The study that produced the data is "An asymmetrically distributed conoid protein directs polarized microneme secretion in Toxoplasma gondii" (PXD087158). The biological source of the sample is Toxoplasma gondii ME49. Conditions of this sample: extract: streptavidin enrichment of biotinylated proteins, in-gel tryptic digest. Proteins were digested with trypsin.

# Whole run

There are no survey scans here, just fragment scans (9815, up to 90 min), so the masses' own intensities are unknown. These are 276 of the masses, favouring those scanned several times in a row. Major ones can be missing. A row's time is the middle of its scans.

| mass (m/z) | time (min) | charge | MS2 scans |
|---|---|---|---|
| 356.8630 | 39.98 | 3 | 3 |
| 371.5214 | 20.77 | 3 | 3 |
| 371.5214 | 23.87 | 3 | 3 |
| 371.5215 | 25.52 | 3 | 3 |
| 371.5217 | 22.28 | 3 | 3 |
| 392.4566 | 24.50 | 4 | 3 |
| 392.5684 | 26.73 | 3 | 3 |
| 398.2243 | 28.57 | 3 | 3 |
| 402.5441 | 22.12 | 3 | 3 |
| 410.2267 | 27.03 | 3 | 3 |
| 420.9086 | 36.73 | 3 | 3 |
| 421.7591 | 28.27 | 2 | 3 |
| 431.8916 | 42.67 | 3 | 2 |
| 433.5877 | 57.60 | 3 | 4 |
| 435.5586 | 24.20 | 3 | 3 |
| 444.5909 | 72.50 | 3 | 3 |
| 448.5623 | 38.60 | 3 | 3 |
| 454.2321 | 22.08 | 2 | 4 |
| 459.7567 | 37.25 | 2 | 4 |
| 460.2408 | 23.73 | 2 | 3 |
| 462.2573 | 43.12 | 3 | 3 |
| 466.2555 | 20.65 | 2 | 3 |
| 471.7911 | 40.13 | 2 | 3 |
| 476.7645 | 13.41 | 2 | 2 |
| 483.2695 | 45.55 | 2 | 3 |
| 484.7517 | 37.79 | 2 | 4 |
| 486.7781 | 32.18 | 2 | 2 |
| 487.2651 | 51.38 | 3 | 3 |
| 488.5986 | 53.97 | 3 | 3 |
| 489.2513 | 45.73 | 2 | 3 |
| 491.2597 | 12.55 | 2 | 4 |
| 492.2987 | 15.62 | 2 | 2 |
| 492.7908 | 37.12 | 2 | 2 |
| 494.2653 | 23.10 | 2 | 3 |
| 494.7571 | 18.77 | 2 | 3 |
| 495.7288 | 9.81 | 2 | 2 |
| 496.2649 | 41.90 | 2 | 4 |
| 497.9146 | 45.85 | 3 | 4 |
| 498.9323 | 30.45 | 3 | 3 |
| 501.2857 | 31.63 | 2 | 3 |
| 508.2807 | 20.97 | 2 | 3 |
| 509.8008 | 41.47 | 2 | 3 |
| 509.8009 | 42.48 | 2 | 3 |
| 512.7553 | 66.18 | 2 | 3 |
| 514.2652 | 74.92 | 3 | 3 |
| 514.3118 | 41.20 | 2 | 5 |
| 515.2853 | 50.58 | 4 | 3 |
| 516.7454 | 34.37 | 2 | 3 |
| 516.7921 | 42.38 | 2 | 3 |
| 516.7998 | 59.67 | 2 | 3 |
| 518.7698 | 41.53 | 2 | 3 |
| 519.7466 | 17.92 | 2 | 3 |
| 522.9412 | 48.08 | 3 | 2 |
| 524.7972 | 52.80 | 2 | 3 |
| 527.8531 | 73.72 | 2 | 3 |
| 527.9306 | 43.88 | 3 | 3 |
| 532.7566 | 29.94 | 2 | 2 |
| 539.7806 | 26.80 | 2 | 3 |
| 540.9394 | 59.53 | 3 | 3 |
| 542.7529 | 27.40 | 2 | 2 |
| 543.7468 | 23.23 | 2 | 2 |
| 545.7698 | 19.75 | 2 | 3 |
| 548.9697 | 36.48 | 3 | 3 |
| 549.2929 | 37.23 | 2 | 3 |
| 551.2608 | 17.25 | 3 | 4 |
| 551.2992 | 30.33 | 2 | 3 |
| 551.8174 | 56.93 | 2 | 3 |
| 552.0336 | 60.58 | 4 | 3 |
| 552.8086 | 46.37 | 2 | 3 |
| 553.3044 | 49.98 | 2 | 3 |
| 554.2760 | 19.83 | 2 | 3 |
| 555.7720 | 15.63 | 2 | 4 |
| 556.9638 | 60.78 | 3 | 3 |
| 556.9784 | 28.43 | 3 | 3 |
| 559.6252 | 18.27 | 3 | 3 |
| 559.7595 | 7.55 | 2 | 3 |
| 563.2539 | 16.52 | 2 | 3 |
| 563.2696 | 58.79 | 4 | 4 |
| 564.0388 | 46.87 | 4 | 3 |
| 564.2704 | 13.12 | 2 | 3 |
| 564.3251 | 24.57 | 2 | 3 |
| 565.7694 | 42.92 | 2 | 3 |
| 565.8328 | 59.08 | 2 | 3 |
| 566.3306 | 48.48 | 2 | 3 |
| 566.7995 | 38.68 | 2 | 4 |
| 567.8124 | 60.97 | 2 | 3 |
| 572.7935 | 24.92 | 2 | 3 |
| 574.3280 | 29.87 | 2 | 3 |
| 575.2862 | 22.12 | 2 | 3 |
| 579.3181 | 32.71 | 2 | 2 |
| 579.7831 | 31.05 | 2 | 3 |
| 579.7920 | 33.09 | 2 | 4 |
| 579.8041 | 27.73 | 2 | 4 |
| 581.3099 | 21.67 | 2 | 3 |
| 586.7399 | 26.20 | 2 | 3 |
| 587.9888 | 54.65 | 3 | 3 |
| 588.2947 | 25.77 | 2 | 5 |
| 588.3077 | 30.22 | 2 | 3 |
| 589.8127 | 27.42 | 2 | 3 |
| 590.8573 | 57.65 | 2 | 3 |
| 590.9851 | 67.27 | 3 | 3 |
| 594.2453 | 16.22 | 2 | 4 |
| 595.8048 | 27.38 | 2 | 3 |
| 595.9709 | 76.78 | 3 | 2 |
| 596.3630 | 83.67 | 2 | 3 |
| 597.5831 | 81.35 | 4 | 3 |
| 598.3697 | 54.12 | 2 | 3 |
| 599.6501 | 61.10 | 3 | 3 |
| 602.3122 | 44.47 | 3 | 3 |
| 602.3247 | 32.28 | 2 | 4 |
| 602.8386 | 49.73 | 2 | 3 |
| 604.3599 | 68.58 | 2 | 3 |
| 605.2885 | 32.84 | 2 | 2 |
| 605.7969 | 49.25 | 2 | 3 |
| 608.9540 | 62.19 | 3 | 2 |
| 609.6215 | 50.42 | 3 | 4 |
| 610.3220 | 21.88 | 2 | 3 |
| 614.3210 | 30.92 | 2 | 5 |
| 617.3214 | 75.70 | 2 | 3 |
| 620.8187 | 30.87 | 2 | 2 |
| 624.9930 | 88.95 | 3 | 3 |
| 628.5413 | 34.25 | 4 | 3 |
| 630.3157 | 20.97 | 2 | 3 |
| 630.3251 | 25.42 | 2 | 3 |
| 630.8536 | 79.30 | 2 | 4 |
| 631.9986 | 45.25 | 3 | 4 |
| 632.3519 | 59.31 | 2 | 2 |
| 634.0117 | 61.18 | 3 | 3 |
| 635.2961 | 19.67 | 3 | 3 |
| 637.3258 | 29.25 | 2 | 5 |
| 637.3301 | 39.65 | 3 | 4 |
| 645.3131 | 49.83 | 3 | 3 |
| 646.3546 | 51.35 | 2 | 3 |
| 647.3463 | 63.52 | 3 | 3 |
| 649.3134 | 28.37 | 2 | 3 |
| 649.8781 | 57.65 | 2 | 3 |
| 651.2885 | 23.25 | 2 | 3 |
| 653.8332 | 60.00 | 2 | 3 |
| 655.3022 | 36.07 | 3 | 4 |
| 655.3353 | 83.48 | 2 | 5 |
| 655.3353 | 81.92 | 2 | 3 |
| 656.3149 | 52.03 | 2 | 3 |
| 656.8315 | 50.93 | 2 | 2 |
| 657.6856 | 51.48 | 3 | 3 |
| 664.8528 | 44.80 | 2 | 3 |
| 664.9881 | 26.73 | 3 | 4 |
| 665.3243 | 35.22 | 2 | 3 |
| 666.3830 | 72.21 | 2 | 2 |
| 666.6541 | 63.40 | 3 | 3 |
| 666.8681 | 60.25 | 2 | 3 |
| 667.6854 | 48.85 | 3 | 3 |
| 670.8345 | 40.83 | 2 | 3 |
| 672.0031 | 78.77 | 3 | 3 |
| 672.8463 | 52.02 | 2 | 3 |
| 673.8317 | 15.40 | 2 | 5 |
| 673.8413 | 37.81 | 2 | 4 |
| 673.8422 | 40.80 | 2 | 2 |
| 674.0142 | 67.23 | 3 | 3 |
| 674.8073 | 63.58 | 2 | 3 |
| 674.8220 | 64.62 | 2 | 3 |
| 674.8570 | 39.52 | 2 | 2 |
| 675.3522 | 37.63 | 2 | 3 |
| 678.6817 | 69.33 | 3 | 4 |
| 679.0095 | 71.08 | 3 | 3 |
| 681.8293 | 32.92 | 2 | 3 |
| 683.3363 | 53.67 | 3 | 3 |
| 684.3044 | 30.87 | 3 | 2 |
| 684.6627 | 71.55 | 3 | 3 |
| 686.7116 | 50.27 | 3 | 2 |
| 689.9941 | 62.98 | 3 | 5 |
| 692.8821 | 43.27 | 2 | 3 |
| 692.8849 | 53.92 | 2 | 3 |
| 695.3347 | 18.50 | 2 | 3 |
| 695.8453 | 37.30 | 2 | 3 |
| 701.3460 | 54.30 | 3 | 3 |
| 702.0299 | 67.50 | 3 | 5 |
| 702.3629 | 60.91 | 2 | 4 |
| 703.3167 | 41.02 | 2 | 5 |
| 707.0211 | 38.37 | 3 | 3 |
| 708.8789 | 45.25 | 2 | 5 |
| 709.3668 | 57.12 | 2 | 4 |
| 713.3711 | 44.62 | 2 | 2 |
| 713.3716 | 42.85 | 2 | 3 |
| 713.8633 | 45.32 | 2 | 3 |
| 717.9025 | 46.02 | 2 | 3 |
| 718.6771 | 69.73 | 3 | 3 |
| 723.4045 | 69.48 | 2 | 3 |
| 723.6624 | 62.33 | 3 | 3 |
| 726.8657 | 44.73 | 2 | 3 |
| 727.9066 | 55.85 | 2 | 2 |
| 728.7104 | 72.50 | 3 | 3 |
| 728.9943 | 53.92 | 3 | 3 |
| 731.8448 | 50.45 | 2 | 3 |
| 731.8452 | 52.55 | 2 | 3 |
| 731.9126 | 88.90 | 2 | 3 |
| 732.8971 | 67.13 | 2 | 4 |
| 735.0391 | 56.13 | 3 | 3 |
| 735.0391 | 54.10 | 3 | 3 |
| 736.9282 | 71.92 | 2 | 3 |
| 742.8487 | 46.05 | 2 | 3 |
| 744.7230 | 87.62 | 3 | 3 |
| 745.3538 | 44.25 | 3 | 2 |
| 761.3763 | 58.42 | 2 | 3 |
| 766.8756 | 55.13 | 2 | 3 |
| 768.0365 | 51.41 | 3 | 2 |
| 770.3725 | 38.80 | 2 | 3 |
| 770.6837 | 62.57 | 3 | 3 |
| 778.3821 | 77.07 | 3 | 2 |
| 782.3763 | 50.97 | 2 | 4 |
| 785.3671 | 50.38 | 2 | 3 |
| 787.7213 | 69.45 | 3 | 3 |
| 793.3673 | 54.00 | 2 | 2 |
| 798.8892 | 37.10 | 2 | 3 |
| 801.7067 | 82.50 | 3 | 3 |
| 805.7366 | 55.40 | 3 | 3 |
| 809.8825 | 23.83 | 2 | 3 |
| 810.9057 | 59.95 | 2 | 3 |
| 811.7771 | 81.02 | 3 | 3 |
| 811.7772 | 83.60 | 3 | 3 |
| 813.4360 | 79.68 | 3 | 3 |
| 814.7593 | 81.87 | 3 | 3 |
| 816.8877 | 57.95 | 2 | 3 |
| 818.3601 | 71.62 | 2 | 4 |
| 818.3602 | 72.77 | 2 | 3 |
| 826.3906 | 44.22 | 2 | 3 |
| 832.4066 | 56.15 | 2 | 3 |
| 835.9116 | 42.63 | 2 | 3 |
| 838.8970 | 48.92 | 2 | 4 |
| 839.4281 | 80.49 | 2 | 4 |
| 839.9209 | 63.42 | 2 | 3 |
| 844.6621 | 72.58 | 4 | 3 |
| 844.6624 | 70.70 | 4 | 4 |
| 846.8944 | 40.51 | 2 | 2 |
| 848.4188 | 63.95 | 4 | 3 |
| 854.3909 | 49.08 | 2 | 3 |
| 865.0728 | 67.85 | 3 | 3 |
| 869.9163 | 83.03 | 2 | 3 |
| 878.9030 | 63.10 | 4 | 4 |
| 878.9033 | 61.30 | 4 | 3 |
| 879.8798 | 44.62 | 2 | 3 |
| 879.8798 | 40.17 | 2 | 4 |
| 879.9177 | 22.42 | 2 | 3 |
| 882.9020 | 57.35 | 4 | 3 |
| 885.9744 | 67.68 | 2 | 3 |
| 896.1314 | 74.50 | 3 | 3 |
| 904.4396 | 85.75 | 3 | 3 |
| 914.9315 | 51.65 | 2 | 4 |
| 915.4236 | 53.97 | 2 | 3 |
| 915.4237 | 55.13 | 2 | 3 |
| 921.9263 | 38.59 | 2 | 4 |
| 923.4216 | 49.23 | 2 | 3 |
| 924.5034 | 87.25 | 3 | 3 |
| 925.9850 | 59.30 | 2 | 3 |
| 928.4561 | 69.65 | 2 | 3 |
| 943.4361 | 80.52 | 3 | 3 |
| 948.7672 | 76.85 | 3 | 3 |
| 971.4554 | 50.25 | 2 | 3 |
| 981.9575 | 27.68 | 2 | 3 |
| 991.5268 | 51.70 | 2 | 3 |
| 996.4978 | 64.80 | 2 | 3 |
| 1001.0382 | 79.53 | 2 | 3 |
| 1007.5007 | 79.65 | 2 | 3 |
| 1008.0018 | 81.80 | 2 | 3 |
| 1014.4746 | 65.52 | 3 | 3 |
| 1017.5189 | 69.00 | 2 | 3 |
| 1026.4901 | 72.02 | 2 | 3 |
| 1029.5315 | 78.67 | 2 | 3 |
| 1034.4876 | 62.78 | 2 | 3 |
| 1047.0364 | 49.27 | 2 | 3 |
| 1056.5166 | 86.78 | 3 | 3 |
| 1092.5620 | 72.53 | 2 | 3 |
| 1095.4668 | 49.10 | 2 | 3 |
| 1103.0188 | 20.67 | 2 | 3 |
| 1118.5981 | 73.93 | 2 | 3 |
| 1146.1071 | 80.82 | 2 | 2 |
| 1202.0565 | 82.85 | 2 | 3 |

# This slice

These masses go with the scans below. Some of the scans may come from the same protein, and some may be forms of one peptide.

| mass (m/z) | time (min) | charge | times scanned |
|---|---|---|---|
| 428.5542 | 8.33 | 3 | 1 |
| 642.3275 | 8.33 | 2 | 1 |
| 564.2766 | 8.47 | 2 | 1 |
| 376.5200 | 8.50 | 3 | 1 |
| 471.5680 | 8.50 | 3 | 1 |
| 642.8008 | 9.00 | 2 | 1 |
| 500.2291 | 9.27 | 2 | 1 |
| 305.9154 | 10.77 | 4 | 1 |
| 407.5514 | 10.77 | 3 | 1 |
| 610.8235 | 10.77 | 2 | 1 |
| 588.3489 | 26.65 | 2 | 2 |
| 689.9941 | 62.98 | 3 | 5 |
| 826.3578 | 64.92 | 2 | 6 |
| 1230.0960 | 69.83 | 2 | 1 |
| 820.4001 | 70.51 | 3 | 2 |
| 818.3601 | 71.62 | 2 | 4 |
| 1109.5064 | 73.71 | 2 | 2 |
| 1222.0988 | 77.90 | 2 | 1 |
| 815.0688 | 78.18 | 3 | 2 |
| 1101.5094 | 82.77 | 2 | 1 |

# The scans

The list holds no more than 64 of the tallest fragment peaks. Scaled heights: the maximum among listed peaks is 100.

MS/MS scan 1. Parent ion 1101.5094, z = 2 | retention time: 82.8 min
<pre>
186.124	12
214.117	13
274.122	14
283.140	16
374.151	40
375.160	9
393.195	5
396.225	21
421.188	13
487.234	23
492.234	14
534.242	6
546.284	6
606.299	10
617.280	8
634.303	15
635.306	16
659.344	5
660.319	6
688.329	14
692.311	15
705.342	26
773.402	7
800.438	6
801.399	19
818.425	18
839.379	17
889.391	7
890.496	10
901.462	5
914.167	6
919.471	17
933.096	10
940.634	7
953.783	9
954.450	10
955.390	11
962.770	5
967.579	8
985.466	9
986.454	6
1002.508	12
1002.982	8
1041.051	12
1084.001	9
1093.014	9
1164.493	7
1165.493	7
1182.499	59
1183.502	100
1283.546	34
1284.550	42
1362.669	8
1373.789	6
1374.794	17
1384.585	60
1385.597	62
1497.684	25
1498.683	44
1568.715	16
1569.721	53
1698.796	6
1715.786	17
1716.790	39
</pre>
Leading candidate: NVC[Carbamidomethyl]LFALTTPMDFGTEEEK 99%
Fragment annotation:
- 1385.597: y12 isotope
- 1384.585: y12
- 1182.499: y10
- 1498.683: y13 isotope
- 1284.550: y11 isotope
- 374.151: b3
- 1283.546: y11
- 705.342: b6
- 1497.684: y13
- 487.234: b4
- 801.399: b7-NH3
- 818.425: b7
- 919.471: b8
- 839.379: y7
- 1715.786: y15
- 1568.715: y14
- 692.311: y6
- 634.303: b5
- 274.122: C[Carbamidomethyl]L internal
- 214.117: b2
- 421.188: C[Carbamidomethyl]LF internal
- 186.124: a2
- 1002.508: b9-H2O
- 617.280: b5-NH3
- 1165.493: y10-H2O isotope
- 1164.493: y10-H2O
- 534.242: y4
- 901.462: b8-H2O

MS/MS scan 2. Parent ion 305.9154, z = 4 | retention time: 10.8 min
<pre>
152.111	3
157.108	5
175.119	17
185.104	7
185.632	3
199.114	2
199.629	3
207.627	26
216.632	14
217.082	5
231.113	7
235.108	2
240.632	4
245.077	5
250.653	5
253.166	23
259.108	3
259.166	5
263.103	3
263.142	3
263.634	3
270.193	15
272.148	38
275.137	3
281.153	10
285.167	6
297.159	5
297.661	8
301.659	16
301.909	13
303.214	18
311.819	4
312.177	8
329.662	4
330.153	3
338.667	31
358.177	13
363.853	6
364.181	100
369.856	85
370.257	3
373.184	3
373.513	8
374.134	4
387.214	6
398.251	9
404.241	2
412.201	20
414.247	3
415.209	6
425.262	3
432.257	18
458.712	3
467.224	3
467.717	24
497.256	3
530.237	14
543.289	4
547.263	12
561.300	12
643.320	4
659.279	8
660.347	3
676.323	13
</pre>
Leading candidate: LRQFDEEKR 99%
Fragment annotation:
- 369.856: y8 3+
- 272.148: y4-H2O 2+
- 338.667: y5 2+
- 207.627: y3-H2O 2+
- 467.717: y7-NH3 2+
- 253.166: b2-NH3
- 412.201: y6 2+
- 432.257: y3
- 303.214: y2
- 175.119: y1
- 301.659: parent-NH3 4+
- 270.193: b2
- 216.632: y3 2+
- 301.909: parent-NH3 4+ isotope
- 676.323: y5
- 561.300: y4
- 547.263: RQFD internal
- 281.153: y4 2+
- 398.251: b3
- 285.167: RQ internal
- 245.077: DE internal
- 217.082: DE-CO internal
- 157.108: y1-H2O
- 643.320: b5-NH3
- 329.662: y5-H2O 2+
- 543.289: y4-H2O
- 414.247: y3-H2O
- 263.103: FD internal
- 660.347: b5
- 275.137: y6 3+
- 467.224: y7-H2O 2+
- 152.111: y2 2+
- 330.153: y5-NH3 2+
- 199.629: b3 2+
- 370.257: a3
- 235.108: FD-CO internal

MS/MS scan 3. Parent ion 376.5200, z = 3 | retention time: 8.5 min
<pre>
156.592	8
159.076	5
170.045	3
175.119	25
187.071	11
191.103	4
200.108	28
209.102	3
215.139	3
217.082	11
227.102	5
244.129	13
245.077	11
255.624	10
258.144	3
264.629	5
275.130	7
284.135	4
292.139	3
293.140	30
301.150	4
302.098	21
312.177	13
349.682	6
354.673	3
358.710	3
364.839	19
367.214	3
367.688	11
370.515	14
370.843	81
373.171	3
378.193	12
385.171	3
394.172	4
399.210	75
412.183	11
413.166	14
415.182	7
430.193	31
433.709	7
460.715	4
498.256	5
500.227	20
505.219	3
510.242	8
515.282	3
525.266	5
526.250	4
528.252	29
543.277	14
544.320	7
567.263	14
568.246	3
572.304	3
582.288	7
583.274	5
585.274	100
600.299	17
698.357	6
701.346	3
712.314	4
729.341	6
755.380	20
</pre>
Leading candidate: KDEGLGESHR 99%
Fragment annotation:
- 585.274: y5
- 370.843: parent-NH3 3+
- 399.210: y3
- 430.193: b4
- 293.140: y5 2+
- 528.252: y4
- 200.108: y3 2+
- 175.119: y1
- 302.098: DEG internal
- 755.380: y7
- 500.227: y9 2+
- 600.299: b6
- 413.166: b4-NH3
- 370.515: parent-H2O 3+
- 567.263: y5-H2O
- 543.277: b5
- 244.129: b2
- 312.177: y2
- 378.193: y7 2+
- 217.082: ES internal
- 412.183: b4-H2O
- 187.071: EG internal
- 245.077: DE internal
- 255.624: y4-H2O 2+
- 156.592: y2 2+
- 510.242: y4-H2O
- 582.288: b6-H2O
- 433.709: y8-H2O 2+
- 415.182: DEGL internal
- 349.682: y6 2+
- 729.341: b7
- 698.357: y6
- 227.102: b2-NH3
- 159.076: EG-CO internal
- 583.274: b6-NH3
- 525.266: b5-H2O
- 264.629: y4 2+
- 284.135: y5-H2O 2+
- 712.314: b7-NH3
- 191.103: y3-H2O 2+
- 526.250: b5-NH3
- 568.246: y5-NH3
- 572.304: a6
- 515.282: a5
- 292.139: b6-NH3 2+
- 701.346: a7
- 373.171: b3

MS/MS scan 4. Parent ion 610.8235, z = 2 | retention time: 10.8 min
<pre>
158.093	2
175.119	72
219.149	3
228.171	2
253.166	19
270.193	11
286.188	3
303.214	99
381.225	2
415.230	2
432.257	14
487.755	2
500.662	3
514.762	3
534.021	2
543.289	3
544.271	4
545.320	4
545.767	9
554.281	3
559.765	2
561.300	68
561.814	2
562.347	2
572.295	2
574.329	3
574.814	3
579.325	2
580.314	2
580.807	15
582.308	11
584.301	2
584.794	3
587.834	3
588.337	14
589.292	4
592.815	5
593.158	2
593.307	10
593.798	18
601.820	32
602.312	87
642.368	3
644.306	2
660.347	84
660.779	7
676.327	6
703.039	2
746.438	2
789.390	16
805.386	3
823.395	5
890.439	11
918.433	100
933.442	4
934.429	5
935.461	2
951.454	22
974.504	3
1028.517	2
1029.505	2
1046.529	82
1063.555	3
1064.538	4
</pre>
Same neutral mass as scan 2, at another charge and at about the same time. Recurring here: that scan's b2, b5, y1, y2, y3, y4 and y5.
Leading candidate: LRQFDEEKR 99%
Fragment annotation:
- 918.433: b7
- 303.214: y2
- 602.312: parent-NH3 2+
- 660.347: b5
- 1046.529: b8
- 175.119: y1
- 561.300: y4
- 601.820: parent-H2O 2+
- 951.454: y7
- 253.166: b2-NH3
- 789.390: b6
- 432.257: y3
- 890.439: a7
- 270.193: b2
- 545.767: y8-NH3 2+
- 676.327: y5
- 934.429: y7-NH3
- 823.395: y6
- 933.442: y7-H2O
- 545.320: b4
- 544.271: y4-NH3
- 543.289: y4-H2O
- 514.762: b8-H2O 2+
- 805.386: y6-H2O
- 286.188: y2-NH3
- 554.281: y8 2+
- 158.093: y1-NH3
- 381.225: b3-NH3
- 1028.517: b8-H2O
- 1029.505: b8-NH3
- 415.230: y3-NH3

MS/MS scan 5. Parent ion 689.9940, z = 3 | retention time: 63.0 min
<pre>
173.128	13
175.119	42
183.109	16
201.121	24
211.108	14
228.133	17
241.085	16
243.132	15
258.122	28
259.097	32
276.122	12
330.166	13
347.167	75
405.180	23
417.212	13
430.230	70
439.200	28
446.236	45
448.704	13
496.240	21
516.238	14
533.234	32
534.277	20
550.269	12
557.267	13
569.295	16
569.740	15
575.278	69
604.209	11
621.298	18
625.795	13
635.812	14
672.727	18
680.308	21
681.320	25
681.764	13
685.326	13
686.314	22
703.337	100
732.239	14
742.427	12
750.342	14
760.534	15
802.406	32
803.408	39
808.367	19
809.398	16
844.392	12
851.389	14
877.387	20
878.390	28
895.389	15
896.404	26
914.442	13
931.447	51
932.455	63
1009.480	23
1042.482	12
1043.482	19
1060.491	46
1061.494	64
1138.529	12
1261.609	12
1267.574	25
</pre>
Leading candidate: TGVM[Oxidation]GAFQSLEEVQEVGDR 99%
Fragment annotation:
- 703.337: y6
- 347.167: y3
- 575.278: y5
- 931.447: y8
- 1060.491: y9
- 446.236: y4
- 175.119: y1
- 802.406: y7
- 533.234: b6
- 405.180: b4
- 686.314: y6-NH3
- 680.308: b7
- 877.387: b9-H2O
- 808.367: b8
- 228.133: VQ internal
- 895.389: b9
- 243.132: LE internal
- 330.166: SLE internal
- 685.326: y6-H2O
- 557.267: y5-H2O
- 1042.482: y9-H2O

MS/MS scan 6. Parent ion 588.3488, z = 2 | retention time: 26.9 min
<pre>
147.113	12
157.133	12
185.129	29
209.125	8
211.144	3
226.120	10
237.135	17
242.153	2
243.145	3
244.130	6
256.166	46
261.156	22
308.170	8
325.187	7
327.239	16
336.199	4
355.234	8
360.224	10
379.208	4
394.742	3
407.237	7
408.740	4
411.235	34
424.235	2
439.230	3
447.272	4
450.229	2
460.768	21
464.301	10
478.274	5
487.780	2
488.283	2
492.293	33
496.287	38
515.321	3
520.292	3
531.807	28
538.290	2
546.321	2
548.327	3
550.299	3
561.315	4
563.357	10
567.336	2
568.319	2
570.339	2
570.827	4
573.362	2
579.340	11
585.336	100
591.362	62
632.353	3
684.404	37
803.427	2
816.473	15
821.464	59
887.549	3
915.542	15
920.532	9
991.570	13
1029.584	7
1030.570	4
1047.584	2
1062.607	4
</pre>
Leading candidate: LAAVHVPQVNK 99%
Fragment annotation:
- 585.336: y5
- 591.362: b6
- 821.464: y7
- 256.166: b3
- 496.287: y9 2+
- 684.404: y6
- 411.235: y7 2+
- 492.293: b5
- 185.129: b2
- 531.807: y10 2+
- 261.156: y2
- 460.768: y8 2+
- 237.135: VH internal
- 327.239: a4
- 915.542: b9
- 816.473: b8
- 991.570: y9
- 147.113: y1
- 157.133: a2
- 579.340: parent-H2O 2+
- 360.224: y3
- 464.301: a5
- 226.120: PQ internal
- 920.532: y8
- 308.170: AVH internal
- 355.234: b4
- 1029.584: b10
- 325.187: VPQ internal
- 407.237: AVHV internal
- 244.130: y2-NH3
- 408.740: b8 2+
- 1062.607: y10
- 379.208: AAVH internal
- 887.549: a9
- 439.230: PQVN internal
- 243.145: y2-H2O
- 488.283: y4
- 487.780: y9-NH3 2+

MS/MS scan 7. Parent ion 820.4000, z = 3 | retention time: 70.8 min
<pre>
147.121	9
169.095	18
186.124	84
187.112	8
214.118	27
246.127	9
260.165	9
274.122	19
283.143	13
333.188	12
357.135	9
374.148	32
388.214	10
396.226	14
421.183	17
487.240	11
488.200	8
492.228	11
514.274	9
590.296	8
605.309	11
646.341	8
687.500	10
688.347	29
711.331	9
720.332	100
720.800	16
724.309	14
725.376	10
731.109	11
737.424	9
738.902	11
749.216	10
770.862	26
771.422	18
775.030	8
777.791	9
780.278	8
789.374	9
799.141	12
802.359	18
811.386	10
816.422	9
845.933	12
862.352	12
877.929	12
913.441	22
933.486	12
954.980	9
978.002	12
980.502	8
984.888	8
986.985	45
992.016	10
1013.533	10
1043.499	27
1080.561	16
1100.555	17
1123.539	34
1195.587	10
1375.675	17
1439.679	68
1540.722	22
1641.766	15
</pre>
Against scan 1, this peptide measures about 257.17 Da heavier. Recurring here: that scan's b2, b3 and b4. Shifted by that mass: that scan's y10 to 1439.679 (y12 here), y11 to 1540.722 (y13 here), y12 to 1641.766 (y14 here).
Leading candidate: NVC[Carbamidomethyl]LFALTTPM[Oxidation]DFGTEEEKLK 99%
Fragment annotation:
- 720.332: y12 2+
- 186.124: a2
- 1439.679: y12
- 986.985: y17 2+
- 1123.539: y19 2+
- 374.148: b3
- 214.118: b2
- 770.862: y13 2+
- 1540.722: y13
- 913.441: y16 2+
- 274.122: C[Carbamidomethyl]L internal
- 1100.555: b10-NH3
- 1375.675: y12-CH4SO
- 1080.561: y9
- 1641.766: y14
- 933.486: y8
- 877.929: y15 2+
- 845.933: y15-CH4SO 2+
- 487.240: b4
- 492.228: C[Carbamidomethyl]LFA internal
- 1195.587: y10
- 388.214: y6 2+
- 954.980: y17-CH4SO 2+
- 246.127: C[Carbamidomethyl]L-CO internal
- 711.331: y12-H2O 2+

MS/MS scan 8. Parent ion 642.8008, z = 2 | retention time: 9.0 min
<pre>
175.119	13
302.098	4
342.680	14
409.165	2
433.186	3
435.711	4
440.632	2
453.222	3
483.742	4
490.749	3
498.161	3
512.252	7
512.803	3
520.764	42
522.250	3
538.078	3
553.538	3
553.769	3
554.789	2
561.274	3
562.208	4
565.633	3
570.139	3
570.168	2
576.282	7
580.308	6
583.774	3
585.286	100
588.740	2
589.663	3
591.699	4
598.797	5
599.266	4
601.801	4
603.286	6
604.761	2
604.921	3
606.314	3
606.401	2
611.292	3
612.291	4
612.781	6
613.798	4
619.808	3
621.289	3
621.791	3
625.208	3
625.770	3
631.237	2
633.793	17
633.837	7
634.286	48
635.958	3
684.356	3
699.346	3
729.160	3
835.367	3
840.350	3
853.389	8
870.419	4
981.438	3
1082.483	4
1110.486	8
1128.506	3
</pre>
Leading candidate: DEGLGESHRER 99%
Fragment annotation:
- 585.286: y10 2+
- 634.286: parent-NH3 2+
- 520.764: y9 2+
- 633.793: parent-H2O 2+
- 342.680: y5 2+
- 175.119: y1
- 853.389: y7-NH3
- 1110.486: b10
- 512.252: y9-NH3 2+
- 576.282: y10-H2O 2+
- 483.742: y8-NH3 2+
- 435.711: y7 2+
- 302.098: b3
- 870.419: y7
- 1082.483: a10
- 684.356: y5
- 981.438: b9

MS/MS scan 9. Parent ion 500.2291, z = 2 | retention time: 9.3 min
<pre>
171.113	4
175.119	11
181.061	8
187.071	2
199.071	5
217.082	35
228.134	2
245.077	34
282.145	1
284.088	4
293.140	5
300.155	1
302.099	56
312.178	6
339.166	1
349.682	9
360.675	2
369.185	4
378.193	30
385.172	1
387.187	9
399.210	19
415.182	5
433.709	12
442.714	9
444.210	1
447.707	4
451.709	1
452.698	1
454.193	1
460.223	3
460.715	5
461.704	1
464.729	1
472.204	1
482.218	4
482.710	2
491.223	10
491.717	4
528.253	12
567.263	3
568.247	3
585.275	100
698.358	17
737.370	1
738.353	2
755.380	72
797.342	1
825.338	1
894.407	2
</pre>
Relative to scan 3, the neutral mass is about 128.09 Da lighter. The peaks in common include scan 3's y3, y4, y5, y5 2+, y6, y6 2+, y7 and y7 2+. Shifted by that mass: that scan's b3 to 245.077 (b2 here), b4 to 302.099 (b3 here), b5 to 415.182 (b4 here), b6 to 472.204 (b5 here).
Leading candidate: DEGLGESHR 99%
Fragment annotation:
- 585.275: y5
- 755.380: y7
- 302.099: b3
- 217.082: a2
- 245.077: b2
- 378.193: y7 2+
- 399.210: y3
- 698.358: y6
- 433.709: y8-H2O 2+
- 528.253: y4
- 175.119: y1
- 491.223: parent-H2O 2+
- 387.187: a4
- 442.714: y8 2+
- 349.682: y6 2+
- 312.178: y2
- 293.140: y5 2+
- 415.182: b4
- 369.185: y7-H2O 2+
- 171.113: GL internal
- 491.717: parent-NH3 2+
- 284.088: b3-H2O
- 568.247: y5-NH3
- 567.263: y5-H2O
- 738.353: y7-NH3
- 187.071: EG internal
- 228.134: GLG internal
- 737.370: y7-H2O
- 472.204: b5
- 282.145: EGL-H2O internal
- 797.342: a8
- 454.193: b5-H2O
- 825.338: b8
- 444.210: a5
- 300.155: EGL internal

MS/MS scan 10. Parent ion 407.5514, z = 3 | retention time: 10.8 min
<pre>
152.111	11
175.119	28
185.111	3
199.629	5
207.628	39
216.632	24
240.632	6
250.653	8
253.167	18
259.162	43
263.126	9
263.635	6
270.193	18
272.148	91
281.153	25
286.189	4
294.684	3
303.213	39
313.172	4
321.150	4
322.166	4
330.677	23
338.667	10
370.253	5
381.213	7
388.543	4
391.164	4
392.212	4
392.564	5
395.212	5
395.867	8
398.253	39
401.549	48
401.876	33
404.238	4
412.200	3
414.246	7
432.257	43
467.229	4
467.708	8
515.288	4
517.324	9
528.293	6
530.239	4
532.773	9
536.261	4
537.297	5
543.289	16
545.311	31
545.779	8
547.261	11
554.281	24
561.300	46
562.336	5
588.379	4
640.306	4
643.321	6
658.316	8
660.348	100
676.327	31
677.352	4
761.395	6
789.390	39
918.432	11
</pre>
The same neutral mass as scan 4, at another charge and at about the same time. Recurring here: that scan's b6, b7, y1, y2, y3, y4, y5 and y8 2+.
Leading candidate: LRQFDEEKR 99%
Fragment annotation:
- 660.348: b5
- 272.148: y4-H2O 2+
- 401.549: parent-H2O 3+
- 561.300: y4
- 432.257: y3
- 398.253: b3
- 789.390: b6
- 303.213: y2
- 207.628: y3-H2O 2+
- 401.876: parent-NH3 3+
- 676.327: y5
- 175.119: y1
- 281.153: y4 2+
- 554.281: y8 2+
- 216.632: y3 2+
- 330.677: b5 2+
- 253.167: b2-NH3
- 270.193: b2
- 543.289: y4-H2O
- 547.261: RQFD internal
- 918.432: b7
- 152.111: y2 2+
- 338.667: y5 2+
- 658.316: y5-H2O
- 414.246: y3-H2O
- 528.293: b4-NH3
- 761.395: a6
- 643.321: b5-NH3
- 370.253: a3
- 199.629: b3 2+
- 467.229: y7-H2O 2+
- 391.164: QFD internal
- 286.189: y2-NH3
- 322.166: b5-NH3 2+
- 412.200: y6 2+

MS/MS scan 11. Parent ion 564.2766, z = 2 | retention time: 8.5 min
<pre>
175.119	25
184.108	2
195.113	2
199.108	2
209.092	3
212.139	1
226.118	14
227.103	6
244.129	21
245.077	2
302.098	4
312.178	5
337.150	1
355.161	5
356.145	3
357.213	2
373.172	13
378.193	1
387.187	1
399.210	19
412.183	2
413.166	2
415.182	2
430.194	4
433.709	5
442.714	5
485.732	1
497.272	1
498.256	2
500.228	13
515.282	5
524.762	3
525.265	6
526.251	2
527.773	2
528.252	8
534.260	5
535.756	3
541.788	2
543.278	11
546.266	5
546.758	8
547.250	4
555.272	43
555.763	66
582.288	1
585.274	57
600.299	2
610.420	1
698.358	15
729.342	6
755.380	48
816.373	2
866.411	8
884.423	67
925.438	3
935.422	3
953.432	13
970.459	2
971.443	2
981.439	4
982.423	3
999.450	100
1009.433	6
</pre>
Same neutral mass as scan 3, in a different charge state and at about the same time. The peaks in common include that scan's y2, y3, y4, y5, y6, y7, y7 2+ and y9 2+.
Leading candidate: KDEGLGESHR 99%
Fragment annotation:
- 999.450: y9
- 884.423: y8
- 555.763: parent-NH3 2+
- 585.274: y5
- 755.380: y7
- 555.272: parent-H2O 2+
- 175.119: y1
- 244.129: b2
- 399.210: y3
- 698.358: y6
- 226.118: b2-H2O
- 953.432: b9
- 373.172: b3
- 500.228: y9 2+
- 543.278: b5
- 528.252: y4
- 866.411: y8-H2O
- 729.342: b7
- 227.103: b2-NH3
- 525.265: b5-H2O
- 433.709: y8-H2O 2+
- 442.714: y8 2+
- 355.161: b3-H2O
- 515.282: a5
- 312.178: y2
- 302.098: DEG internal
- 981.439: y9-H2O
- 430.194: b4
- 982.423: y9-NH3
- 935.422: b9-H2O
- 356.145: b3-NH3
- 925.438: a9
- 412.183: b4-H2O
- 415.182: DEGL internal
- 526.251: b5-NH3
- 413.166: b4-NH3
- 816.373: b8
- 245.077: DE internal
- 600.299: b6
- 387.187: LGES internal
- 582.288: b6-H2O
- 378.193: y7 2+

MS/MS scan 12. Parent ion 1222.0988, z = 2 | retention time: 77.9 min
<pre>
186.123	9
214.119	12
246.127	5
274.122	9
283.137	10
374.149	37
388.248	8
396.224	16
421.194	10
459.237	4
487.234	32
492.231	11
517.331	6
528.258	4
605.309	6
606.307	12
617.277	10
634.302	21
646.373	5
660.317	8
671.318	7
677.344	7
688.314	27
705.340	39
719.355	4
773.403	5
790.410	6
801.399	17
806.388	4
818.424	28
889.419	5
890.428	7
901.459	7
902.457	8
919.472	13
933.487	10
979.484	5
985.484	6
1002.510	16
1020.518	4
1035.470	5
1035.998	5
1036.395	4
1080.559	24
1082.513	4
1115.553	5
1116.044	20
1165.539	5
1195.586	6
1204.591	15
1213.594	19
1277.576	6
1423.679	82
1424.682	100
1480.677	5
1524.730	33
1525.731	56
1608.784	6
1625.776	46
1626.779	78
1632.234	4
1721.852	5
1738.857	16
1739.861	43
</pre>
Compared with scan 7, the neutral mass is about 16.00 Da lighter. Shared peaks include scan 7's b2, b3, b4, y8, y9 and y10. Moved by the same mass, divided by the ion's charge: that scan's y12 to 1423.679, y13 to 1524.730, y14 to 1625.776, y19 2+ to 1115.553.
Leading candidate: NVC[Carbamidomethyl]LFALTTPMDFGTEEEKLK 99%
Fragment annotation:
- 1424.682: y12 isotope
- 1423.679: y12
- 1626.779: y14 isotope
- 1525.731: y13 isotope
- 1625.776: y14
- 705.340: b6
- 374.149: b3
- 1524.730: y13
- 487.234: b4
- 818.424: b7
- 688.314: b6-NH3
- 1080.559: y9
- 634.302: b5
- 1213.594: parent-NH3 2+
- 801.399: b7-NH3
- 1002.510: b9-H2O
- 1738.857: y15
- 919.472: b8
- 214.119: b2
- 606.307: a5
- 492.231: C[Carbamidomethyl]LFA internal
- 421.194: C[Carbamidomethyl]LF internal
- 933.487: y8
- 617.277: b5-NH3
- 186.123: a2
- 274.122: C[Carbamidomethyl]L internal
- 902.457: b8-H2O isotope
- 901.459: b8-H2O
- 677.344: a6
- 517.331: y4
- 1195.586: y10
- 646.373: y5
- 246.127: C[Carbamidomethyl]L-CO internal
- 1115.553: y19 2+
- 1020.518: b9
- 459.237: a4

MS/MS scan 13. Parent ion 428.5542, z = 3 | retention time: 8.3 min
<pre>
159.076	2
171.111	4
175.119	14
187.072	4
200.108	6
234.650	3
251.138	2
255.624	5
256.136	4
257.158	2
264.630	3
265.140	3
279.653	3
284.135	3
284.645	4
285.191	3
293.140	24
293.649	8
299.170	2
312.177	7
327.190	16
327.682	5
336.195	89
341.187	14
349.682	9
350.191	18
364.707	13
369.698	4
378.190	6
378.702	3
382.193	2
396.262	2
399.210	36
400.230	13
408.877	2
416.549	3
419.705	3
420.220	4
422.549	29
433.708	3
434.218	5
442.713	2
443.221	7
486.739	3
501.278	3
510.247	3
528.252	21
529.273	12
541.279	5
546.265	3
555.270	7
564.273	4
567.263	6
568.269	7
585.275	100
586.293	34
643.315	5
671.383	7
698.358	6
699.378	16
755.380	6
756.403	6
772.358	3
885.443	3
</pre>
Against scan 11, this peptide measures about 156.10 Da heavier. Shared peaks include that scan's y2, y3, y4, y5, y6, y7, y7 2+ and y8 2+. Shifted by that mass: that scan's b2 to 400.230 (b3 here), b3 to 529.273 (b4 here), b4 to 586.293 (b5 here), b5 to 699.378 (b6 here), b6 to 756.403 (b7 here).
Leading candidate: RKDEGLGESHR 99%
Fragment annotation:
- 585.275: y5
- 399.210: y3
- 586.293: b5
- 422.549: parent-H2O 3+
- 293.140: y5 2+
- 528.252: y4
- 350.191: b6 2+
- 699.378: b6
- 341.187: b6-H2O 2+
- 175.119: y1
- 400.230: b3
- 529.273: b4
- 349.682: y6 2+
- 293.649: b5 2+
- 555.270: b10 2+
- 443.221: b8 2+
- 312.177: y2
- 671.383: a6
- 567.263: y5-H2O
- 698.358: y6
- 755.380: y7
- 200.108: y3 2+
- 756.403: b7
- 378.190: y7 2+
- 255.624: y4-H2O 2+
- 434.218: b8-H2O 2+
- 369.698: b7-H2O 2+
- 171.111: GL internal
- 284.645: b5-H2O 2+
- 564.273: y10 2+
- 187.072: EG internal
- 256.136: b4-H2O 2+
- 378.702: b7 2+
- 885.443: b8
- 264.630: y4 2+
- 265.140: b4 2+
- 501.278: a4
- 486.739: b9 2+
- 510.247: y4-H2O
- 284.135: y5-H2O 2+
- 433.708: y8-H2O 2+
- 546.265: b10-H2O 2+
- 442.713: y8 2+
- 159.076: EG-CO internal

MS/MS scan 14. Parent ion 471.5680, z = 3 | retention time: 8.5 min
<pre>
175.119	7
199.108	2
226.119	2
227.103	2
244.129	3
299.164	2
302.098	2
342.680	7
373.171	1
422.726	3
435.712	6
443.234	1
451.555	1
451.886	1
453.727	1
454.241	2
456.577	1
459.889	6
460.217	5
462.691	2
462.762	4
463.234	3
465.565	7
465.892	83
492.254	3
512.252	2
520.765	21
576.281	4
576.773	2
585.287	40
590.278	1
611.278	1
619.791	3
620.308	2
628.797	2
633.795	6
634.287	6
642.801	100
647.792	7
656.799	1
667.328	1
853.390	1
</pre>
Compared with scan 8, the neutral mass is about 128.10 Da heavier. Recurring here: that scan's y1, y5 2+, y7 2+, y9 2+ and y10 2+.
Leading candidate: KDEGLGESHRER 99%
Fragment annotation:
- 642.801: y11 2+
- 465.892: parent-NH3 3+
- 585.287: y10 2+
- 520.765: y9 2+
- 342.680: y5 2+
- 175.119: y1
- 465.565: parent-H2O 3+
- 634.287: y11-NH3 2+
- 435.712: y7 2+
- 633.795: y11-H2O 2+
- 576.281: y10-H2O 2+
- 492.254: y8 2+
- 619.791: b11 2+
- 244.129: b2
- 226.119: b2-H2O
- 227.103: b2-NH3
- 576.773: y10-NH3 2+
- 299.164: y4 2+
- 302.098: DEG internal
- 512.252: y9-NH3 2+
- 667.328: y5-NH3
- 611.278: b11-NH3 2+
- 373.171: b3
- 443.234: y3-NH3
- 853.390: y7-NH3

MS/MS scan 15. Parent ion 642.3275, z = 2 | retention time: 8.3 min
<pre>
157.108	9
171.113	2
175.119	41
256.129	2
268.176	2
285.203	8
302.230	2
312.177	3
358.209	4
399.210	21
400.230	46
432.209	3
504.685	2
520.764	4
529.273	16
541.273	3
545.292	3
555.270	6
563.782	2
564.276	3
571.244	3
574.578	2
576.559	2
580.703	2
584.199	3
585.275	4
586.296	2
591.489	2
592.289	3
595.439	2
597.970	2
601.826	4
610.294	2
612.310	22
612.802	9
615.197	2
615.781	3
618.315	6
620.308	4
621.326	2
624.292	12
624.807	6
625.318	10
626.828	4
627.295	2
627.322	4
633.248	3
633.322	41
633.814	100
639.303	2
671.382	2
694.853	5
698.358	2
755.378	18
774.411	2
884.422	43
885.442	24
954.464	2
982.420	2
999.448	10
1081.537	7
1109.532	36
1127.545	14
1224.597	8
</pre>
The same neutral mass as scan 13, in a different charge state and at about the same time. Recurring here: scan 13's b10 2+, y1, y2, y3, y5, y6, y7 and y10 2+.
Leading candidate: RKDEGLGESHR 99%
Fragment annotation:
- 633.814: parent-NH3 2+
- 400.230: b3
- 884.422: y8
- 633.322: parent-H2O 2+
- 175.119: y1
- 1109.532: b10
- 885.442: b8
- 399.210: y3
- 755.378: y7
- 529.273: b4
- 1127.545: y10
- 999.448: y9
- 157.108: y1-H2O
- 285.203: b2
- 1081.537: a10
- 555.270: b10 2+
- 585.275: y5
- 564.276: y10 2+
- 312.177: y2
- 982.420: y9-NH3
- 171.113: GL internal
- 954.464: b9-H2O
- 586.296: b5
- 698.358: y6
- 268.176: b2-NH3

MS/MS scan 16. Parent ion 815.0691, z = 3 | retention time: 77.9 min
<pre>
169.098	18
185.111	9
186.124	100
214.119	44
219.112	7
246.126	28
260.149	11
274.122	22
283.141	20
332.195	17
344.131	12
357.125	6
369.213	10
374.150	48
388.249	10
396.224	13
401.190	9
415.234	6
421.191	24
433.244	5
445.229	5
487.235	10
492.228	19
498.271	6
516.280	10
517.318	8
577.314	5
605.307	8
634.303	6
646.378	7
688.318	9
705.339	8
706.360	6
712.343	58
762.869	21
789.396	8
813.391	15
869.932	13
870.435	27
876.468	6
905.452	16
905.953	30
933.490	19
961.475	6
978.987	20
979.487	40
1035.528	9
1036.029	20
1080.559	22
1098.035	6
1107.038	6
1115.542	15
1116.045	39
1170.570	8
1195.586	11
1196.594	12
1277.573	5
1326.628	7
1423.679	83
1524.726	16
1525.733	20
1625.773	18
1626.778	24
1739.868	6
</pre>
Same neutral mass as scan 12, at another charge and at about the same time. Recurring here: scan 12's y5, y8, y9, y10, y12, y13, y14 and y19 2+.
Leading candidate: NVC[Carbamidomethyl]LFALTTPMDFGTEEEKLK 99%
Fragment annotation:
- 186.124: a2
- 1423.679: y12
- 712.343: y12 2+
- 374.150: b3
- 214.119: b2
- 979.487: y17 2+ isotope
- 905.953: y16 2+ isotope
- 246.126: C[Carbamidomethyl]L-CO internal
- 870.435: y15 2+ isotope
- 421.191: C[Carbamidomethyl]LF internal
- 1626.778: y14 isotope
- 1080.559: y9
- 274.122: C[Carbamidomethyl]L internal
- 762.869: y13 2+
- 978.987: y17 2+
- 1525.733: y13 isotope
- 1036.029: y18 2+ isotope
- 933.490: y8
- 492.228: C[Carbamidomethyl]LFA internal
- 1625.773: y14
- 332.195: LFA internal
- 905.452: y16 2+
- 1524.726: y13
- 1115.542: y19 2+
- 813.391: y14 2+
- 869.932: y15 2+
- 344.131: PMD internal
- 1196.594: y10 isotope
- 1195.586: y10
- 487.235: b4
- 688.318: b6-NH3
- 1035.528: y18 2+
- 705.339: b6
- 219.112: FA internal
- 646.378: y5
- 1326.628: y11
- 876.468: y7
- 634.303: b5
- 1107.038: y19-NH3 2+
- 357.125: b3-NH3
- 433.244: FALT internal

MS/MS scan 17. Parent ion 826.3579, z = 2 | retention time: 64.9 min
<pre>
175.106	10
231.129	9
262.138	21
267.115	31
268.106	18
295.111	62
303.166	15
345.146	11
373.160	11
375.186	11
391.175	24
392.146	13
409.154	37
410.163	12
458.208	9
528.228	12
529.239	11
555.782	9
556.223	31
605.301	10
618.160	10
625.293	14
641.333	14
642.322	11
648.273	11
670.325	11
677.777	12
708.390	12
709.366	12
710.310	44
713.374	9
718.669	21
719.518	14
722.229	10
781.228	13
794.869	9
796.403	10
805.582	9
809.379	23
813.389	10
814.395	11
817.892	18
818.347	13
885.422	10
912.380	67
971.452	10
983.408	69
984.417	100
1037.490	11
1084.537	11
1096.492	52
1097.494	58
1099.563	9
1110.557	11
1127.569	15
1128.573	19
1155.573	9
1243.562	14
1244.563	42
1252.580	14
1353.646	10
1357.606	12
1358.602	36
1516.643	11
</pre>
Leading candidate: M[Oxidation]FNFLASDGFDESR 90%
Fragment annotation:
- 983.408: y9
- 295.111: b2
- 1097.494: y10 isotope
- 1096.492: y10
- 710.310: y6
- 409.154: b3
- 267.115: a2
- 556.223: b4
- 1243.562: y11
- 392.146: FDE internal
- 1357.606: y12
- 528.228: a4

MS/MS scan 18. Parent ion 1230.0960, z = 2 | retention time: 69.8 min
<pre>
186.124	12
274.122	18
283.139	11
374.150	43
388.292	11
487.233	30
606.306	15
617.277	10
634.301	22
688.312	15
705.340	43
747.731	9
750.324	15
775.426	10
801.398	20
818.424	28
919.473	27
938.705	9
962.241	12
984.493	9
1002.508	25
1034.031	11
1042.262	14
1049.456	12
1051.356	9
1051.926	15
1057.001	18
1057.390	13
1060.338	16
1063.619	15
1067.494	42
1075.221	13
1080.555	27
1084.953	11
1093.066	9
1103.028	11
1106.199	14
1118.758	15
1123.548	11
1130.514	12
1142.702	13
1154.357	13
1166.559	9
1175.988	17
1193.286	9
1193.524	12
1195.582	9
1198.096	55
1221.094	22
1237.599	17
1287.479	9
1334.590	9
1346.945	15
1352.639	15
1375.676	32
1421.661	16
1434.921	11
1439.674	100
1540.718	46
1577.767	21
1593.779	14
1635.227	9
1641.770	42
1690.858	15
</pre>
Same neutral mass as scan 7, in a different charge state. Shared peaks include that scan's b3, b4, y9, y10, y12, y13, y14 and y19 2+.
Leading candidate: NVC[Carbamidomethyl]LFALTTPM[Oxidation]DFGTEEEKLK 99%
Fragment annotation:
- 1439.674: y12
- 1198.096: parent-CH4SO 2+
- 1540.718: y13
- 705.340: b6
- 374.150: b3
- 1641.770: y14
- 1375.676: y12-CH4SO
- 487.233: b4
- 818.424: b7
- 919.473: b8
- 1080.555: y9
- 1002.508: b9-H2O
- 634.301: b5
- 1221.094: parent-H2O 2+
- 1577.767: y14-CH4SO
- 801.398: b7-NH3
- 274.122: C[Carbamidomethyl]L internal
- 1421.661: y12-H2O
- 1690.858: y15-CH4SO
- 606.306: a5
- 688.312: b6-NH3
- 186.124: a2
- 1123.548: y19 2+
- 388.292: y3
- 617.277: b5-NH3
- 775.426: y6
- 1195.582: y10

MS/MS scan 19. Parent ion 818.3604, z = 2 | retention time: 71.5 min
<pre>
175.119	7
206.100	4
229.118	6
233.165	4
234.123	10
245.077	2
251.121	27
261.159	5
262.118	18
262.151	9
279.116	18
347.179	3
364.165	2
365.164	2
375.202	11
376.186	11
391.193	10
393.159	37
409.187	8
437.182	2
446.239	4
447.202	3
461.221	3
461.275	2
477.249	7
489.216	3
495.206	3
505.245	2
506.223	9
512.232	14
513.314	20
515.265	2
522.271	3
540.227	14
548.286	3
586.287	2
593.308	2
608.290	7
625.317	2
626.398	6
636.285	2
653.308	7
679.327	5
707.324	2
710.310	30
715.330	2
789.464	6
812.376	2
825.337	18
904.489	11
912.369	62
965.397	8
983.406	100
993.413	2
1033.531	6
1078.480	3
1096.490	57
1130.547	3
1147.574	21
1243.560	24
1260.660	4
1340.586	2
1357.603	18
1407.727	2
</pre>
Compared with scan 17, the neutral mass is about 15.99 Da lighter. Recurring here: scan 17's y6, y9, y10, y11 and y12. Shifted by that mass: that scan's b2 to 279.116, b3 to 393.159, b4 to 540.227.
Leading candidate: MFNFLASDGFDESR 99%
Fragment annotation:
- 983.406: y9
- 912.369: y8
- 1096.490: y10
- 393.159: b3
- 710.310: y6
- 251.121: a2
- 1243.560: y11
- 1357.603: y12
- 825.337: y7
- 279.116: b2
- 262.118: FN internal
- 512.232: a4
- 540.227: b4
- 375.202: NFL internal
- 234.123: FN-CO internal
- 391.193: y3
- 262.151: y2
- 506.223: y4
- 965.397: y9-H2O
- 409.187: FNF internal
- 175.119: y1
- 653.308: b5
- 261.159: FL internal
- 446.239: NFLA internal
- 233.165: FL-CO internal
- 522.271: FNFL internal
- 1078.480: y10-H2O
- 636.285: b5-NH3
- 1340.586: y12-NH3
- 245.077: DE internal
- 707.324: b6-NH3
- 365.164: a3
- 625.317: a5

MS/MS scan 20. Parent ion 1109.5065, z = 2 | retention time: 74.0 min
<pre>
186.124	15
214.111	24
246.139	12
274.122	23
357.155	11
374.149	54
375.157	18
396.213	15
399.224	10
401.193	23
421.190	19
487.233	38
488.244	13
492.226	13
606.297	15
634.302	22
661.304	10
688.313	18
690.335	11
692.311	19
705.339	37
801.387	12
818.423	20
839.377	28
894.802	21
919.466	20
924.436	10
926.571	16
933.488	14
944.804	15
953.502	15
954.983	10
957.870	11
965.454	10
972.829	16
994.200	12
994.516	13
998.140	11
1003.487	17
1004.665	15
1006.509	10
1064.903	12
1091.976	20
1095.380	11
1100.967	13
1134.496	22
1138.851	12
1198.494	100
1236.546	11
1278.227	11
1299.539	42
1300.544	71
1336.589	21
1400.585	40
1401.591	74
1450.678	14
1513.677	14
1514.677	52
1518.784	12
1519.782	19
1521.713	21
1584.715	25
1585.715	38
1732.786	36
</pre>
Relative to scan 1, this peptide measures about 15.99 Da heavier. The peaks in common include that scan's b3, b4, b5, b6, b7, b8, y6 and y7. Moved by the same mass: that scan's y10 to 1198.494, y11 to 1299.539, y12 to 1400.585, y13 to 1513.677, y14 to 1584.715.
Leading candidate: NVC[Carbamidomethyl]LFALTTPM[Oxidation]DFGTEEEK 99%
Fragment annotation:
- 1198.494: y10
- 374.149: b3
- 1299.539: y11
- 1400.585: y12
- 487.233: b4
- 1585.715: y14 isotope
- 705.339: b6
- 839.377: y7
- 1584.715: y14
- 634.302: b5
- 1134.496: y10-CH4SO
- 1336.589: y12-CH4SO
- 818.423: b7
- 919.466: b8
- 421.190: C[Carbamidomethyl]LF internal
- 692.311: y6
- 688.313: b6-NH3
- 1003.487: b9-NH3
- 186.124: a2
- 1513.677: y13
- 492.226: C[Carbamidomethyl]LFA internal

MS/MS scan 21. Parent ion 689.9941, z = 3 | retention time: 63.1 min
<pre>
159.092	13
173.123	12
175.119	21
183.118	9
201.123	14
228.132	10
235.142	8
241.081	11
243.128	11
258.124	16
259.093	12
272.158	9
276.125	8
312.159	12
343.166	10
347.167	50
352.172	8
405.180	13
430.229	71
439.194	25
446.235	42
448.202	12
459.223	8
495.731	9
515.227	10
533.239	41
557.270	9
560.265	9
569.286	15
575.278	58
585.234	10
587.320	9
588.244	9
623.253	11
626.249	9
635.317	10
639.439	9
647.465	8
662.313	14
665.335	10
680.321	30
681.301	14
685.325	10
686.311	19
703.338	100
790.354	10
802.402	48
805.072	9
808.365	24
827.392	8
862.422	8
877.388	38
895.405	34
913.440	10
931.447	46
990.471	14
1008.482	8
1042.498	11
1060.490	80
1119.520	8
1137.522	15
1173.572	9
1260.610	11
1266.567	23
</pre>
Same precursor as scan 5 and at about the same time. Recurring here: scan 5's y1, y3, y4, y5, y6, y7, y8 and y9.
Leading candidate: TGVM[Oxidation]GAFQSLEEVQEVGDR 98%
Fragment annotation:
- 703.338: y6
- 1060.490: y9
- 575.278: y5
- 347.167: y3
- 802.402: y7
- 931.447: y8
- 446.235: y4
- 533.239: b6
- 877.388: b9-H2O
- 895.405: b9
- 808.365: b8
- 1266.567: b12
- 175.119: y1
- 686.311: y6-NH3
- 1137.522: b11
- 990.471: b10-H2O
- 201.123: SL internal
- 405.180: b4
- 259.093: EE internal
- 1260.610: y11
- 241.081: EE-H2O internal
- 790.354: b8-H2O
- 685.325: y6-H2O
- 913.440: y8-H2O
- 343.166: y6-H2O 2+
- 228.132: VQ internal
- 515.227: b6-H2O
- 1173.572: y10
- 557.270: y5-H2O
- 1119.520: b11-H2O
- 1008.482: b10
- 352.172: y6 2+

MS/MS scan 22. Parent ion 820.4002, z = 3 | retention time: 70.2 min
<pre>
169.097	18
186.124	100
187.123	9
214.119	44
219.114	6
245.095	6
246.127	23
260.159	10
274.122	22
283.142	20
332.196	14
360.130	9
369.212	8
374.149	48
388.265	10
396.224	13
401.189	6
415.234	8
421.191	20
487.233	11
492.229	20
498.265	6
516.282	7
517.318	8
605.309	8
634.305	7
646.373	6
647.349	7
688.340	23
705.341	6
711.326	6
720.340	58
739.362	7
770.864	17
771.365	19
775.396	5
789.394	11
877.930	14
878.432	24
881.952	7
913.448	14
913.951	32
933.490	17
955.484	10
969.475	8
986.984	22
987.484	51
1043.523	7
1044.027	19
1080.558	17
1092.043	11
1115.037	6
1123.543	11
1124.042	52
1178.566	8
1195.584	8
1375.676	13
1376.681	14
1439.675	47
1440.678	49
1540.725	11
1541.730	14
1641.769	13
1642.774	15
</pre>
The same precursor as scan 7. The peaks in common include scan 7's y12 2+, y13, y13 2+, y14, y15 2+, y16 2+, y17 2+ and y19 2+.
Leading candidate: NVC[Carbamidomethyl]LFALTTPM[Oxidation]DFGTEEEKLK 99%
Fragment annotation:
- 186.124: a2
- 720.340: y12 2+
- 987.484: y17 2+ isotope
- 1440.678: y12 isotope
- 374.149: b3
- 1439.675: y12
- 214.119: b2
- 878.432: y15 2+ isotope
- 246.127: C[Carbamidomethyl]L-CO internal
- 688.340: y12-CH4SO 2+
- 986.984: y17 2+
- 274.122: C[Carbamidomethyl]L internal
- 421.191: C[Carbamidomethyl]LF internal
- 492.229: C[Carbamidomethyl]LFA internal
- 771.365: y13 2+ isotope
- 770.864: y13 2+
- 933.490: y8
- 1080.558: y9
- 1642.774: y14 isotope
- 877.930: y15 2+
- 1376.681: y12-CH4SO isotope
- 913.448: y16 2+
- 332.196: LFA internal
- 1541.730: y13 isotope
- 1641.769: y14
- 1375.676: y12-CH4SO
- 1540.725: y13
- 1123.543: y19 2+
- 487.233: b4
- 1178.566: y10-NH3
- 1195.584: y10
- 1043.523: y18 2+
- 634.305: b5
- 705.341: b6
- 1115.037: y19-NH3 2+
- 646.373: y5
- 245.095: PM[Oxidation] internal
- 219.114: FA internal

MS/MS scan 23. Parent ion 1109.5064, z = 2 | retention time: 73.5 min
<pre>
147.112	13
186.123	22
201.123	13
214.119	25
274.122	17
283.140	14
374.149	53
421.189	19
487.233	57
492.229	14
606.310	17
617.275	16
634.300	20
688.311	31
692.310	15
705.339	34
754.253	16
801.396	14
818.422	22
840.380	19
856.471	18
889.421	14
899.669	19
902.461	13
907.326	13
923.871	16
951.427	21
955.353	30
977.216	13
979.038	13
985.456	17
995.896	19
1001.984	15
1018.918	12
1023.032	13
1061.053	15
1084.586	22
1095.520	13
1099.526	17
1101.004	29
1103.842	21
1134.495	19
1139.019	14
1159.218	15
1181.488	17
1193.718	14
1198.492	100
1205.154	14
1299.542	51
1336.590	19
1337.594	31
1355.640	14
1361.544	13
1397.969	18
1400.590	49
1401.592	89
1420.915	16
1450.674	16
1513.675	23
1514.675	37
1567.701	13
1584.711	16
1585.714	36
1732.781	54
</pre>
Same precursor as scan 20. Shared peaks include scan 20's b6, b7, y6, y10, y11, y12, y13 and y14.
Leading candidate: NVC[Carbamidomethyl]LFALTTPM[Oxidation]DFGTEEEK 99%
Fragment annotation:
- 1198.492: y10
- 487.233: b4
- 374.149: b3
- 1299.542: y11
- 1400.590: y12
- 1514.675: y13 isotope
- 705.339: b6
- 688.311: b6-NH3
- 214.119: b2
- 1513.675: y13
- 818.422: b7
- 186.123: a2
- 634.300: b5
- 421.189: C[Carbamidomethyl]LF internal
- 1134.495: y10-CH4SO
- 1336.590: y12-CH4SO
- 274.122: C[Carbamidomethyl]L internal
- 606.310: a5
- 617.275: b5-NH3
- 1584.711: y14
- 692.310: y6
- 492.229: C[Carbamidomethyl]LFA internal
- 801.396: b7-NH3
- 147.112: y1

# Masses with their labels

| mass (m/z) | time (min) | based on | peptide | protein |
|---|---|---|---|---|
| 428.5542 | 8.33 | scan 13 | RKDEGLGESHR | Acetyl-CoA carboxylase ACC1 (A0A7J6KFZ0) |
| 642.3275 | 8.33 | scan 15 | RKDEGLGESHR | Acetyl-CoA carboxylase ACC1 (A0A7J6KFZ0) |
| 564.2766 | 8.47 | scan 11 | KDEGLGESHR | Acetyl-CoA carboxylase ACC1 (A0A7J6KFZ0) |
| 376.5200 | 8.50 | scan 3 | KDEGLGESHR | Acetyl-CoA carboxylase ACC1 (A0A7J6KFZ0) |
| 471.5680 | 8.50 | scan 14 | KDEGLGESHRER | Acetyl-CoA carboxylase ACC1 (A0A7J6KFZ0) |
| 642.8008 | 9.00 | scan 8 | DEGLGESHRER | Acetyl-CoA carboxylase ACC1 (A0A7J6KFZ0) |
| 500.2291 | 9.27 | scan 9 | DEGLGESHR | Acetyl-CoA carboxylase ACC1 (A0A7J6KFZ0) |
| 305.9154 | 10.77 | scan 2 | LRQFDEEKR | Acetyl-CoA carboxylase ACC1 (A0A7J6KFZ0) |
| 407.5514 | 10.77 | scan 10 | LRQFDEEKR | Acetyl-CoA carboxylase ACC1 (A0A7J6KFZ0) |
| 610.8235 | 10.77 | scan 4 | LRQFDEEKR | Acetyl-CoA carboxylase ACC1 (A0A7J6KFZ0) |
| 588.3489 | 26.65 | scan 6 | LAAVHVPQVNK | Acetyl-CoA carboxylase ACC1 (A0A7J6KFZ0) |
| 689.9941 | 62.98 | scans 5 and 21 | TGVM[Oxidation]GAFQSLEEVQEVGDR | Acetyl-CoA carboxylase ACC1 (A0A7J6KFZ0) |
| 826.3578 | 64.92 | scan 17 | M[Oxidation]FNFLASDGFDESR | Acetyl-CoA carboxylase ACC1 (A0A7J6KFZ0) |
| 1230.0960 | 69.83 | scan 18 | NVC[Carbamidomethyl]LFALTTPM[Oxidation]DFGTEEEKLK | Acetyl-CoA carboxylase ACC1 (A0A7J6KFZ0) |
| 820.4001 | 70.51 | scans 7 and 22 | NVC[Carbamidomethyl]LFALTTPM[Oxidation]DFGTEEEKLK | Acetyl-CoA carboxylase ACC1 (A0A7J6KFZ0) |
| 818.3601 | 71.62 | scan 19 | MFNFLASDGFDESR | Acetyl-CoA carboxylase ACC1 (A0A7J6KFZ0) |
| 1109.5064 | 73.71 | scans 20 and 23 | NVC[Carbamidomethyl]LFALTTPM[Oxidation]DFGTEEEK | Acetyl-CoA carboxylase ACC1 (A0A7J6KFZ0) |
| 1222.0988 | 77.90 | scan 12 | NVC[Carbamidomethyl]LFALTTPMDFGTEEEKLK | Acetyl-CoA carboxylase ACC1 (A0A7J6KFZ0) |
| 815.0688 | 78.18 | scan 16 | NVC[Carbamidomethyl]LFALTTPMDFGTEEEKLK | Acetyl-CoA carboxylase ACC1 (A0A7J6KFZ0) |
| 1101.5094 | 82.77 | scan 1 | NVC[Carbamidomethyl]LFALTTPMDFGTEEEK | Acetyl-CoA carboxylase ACC1 (A0A7J6KFZ0) |

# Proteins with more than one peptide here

- Scans 1, 2, 3, 4, 5, 6, 7, 8, 9, 10, 11, 12, 13, 14, 15, 16, 17, 18, 19, 20, 21, 22 and 23: 11 peptides of Acetyl-CoA carboxylase ACC1 (TGRH88_000360, A0A7J6KFZ0). These scans cover residues 1353-1371, 1376-1396, 1404-1424, 1445-1455 and 1459-1472 of its 2600 residues.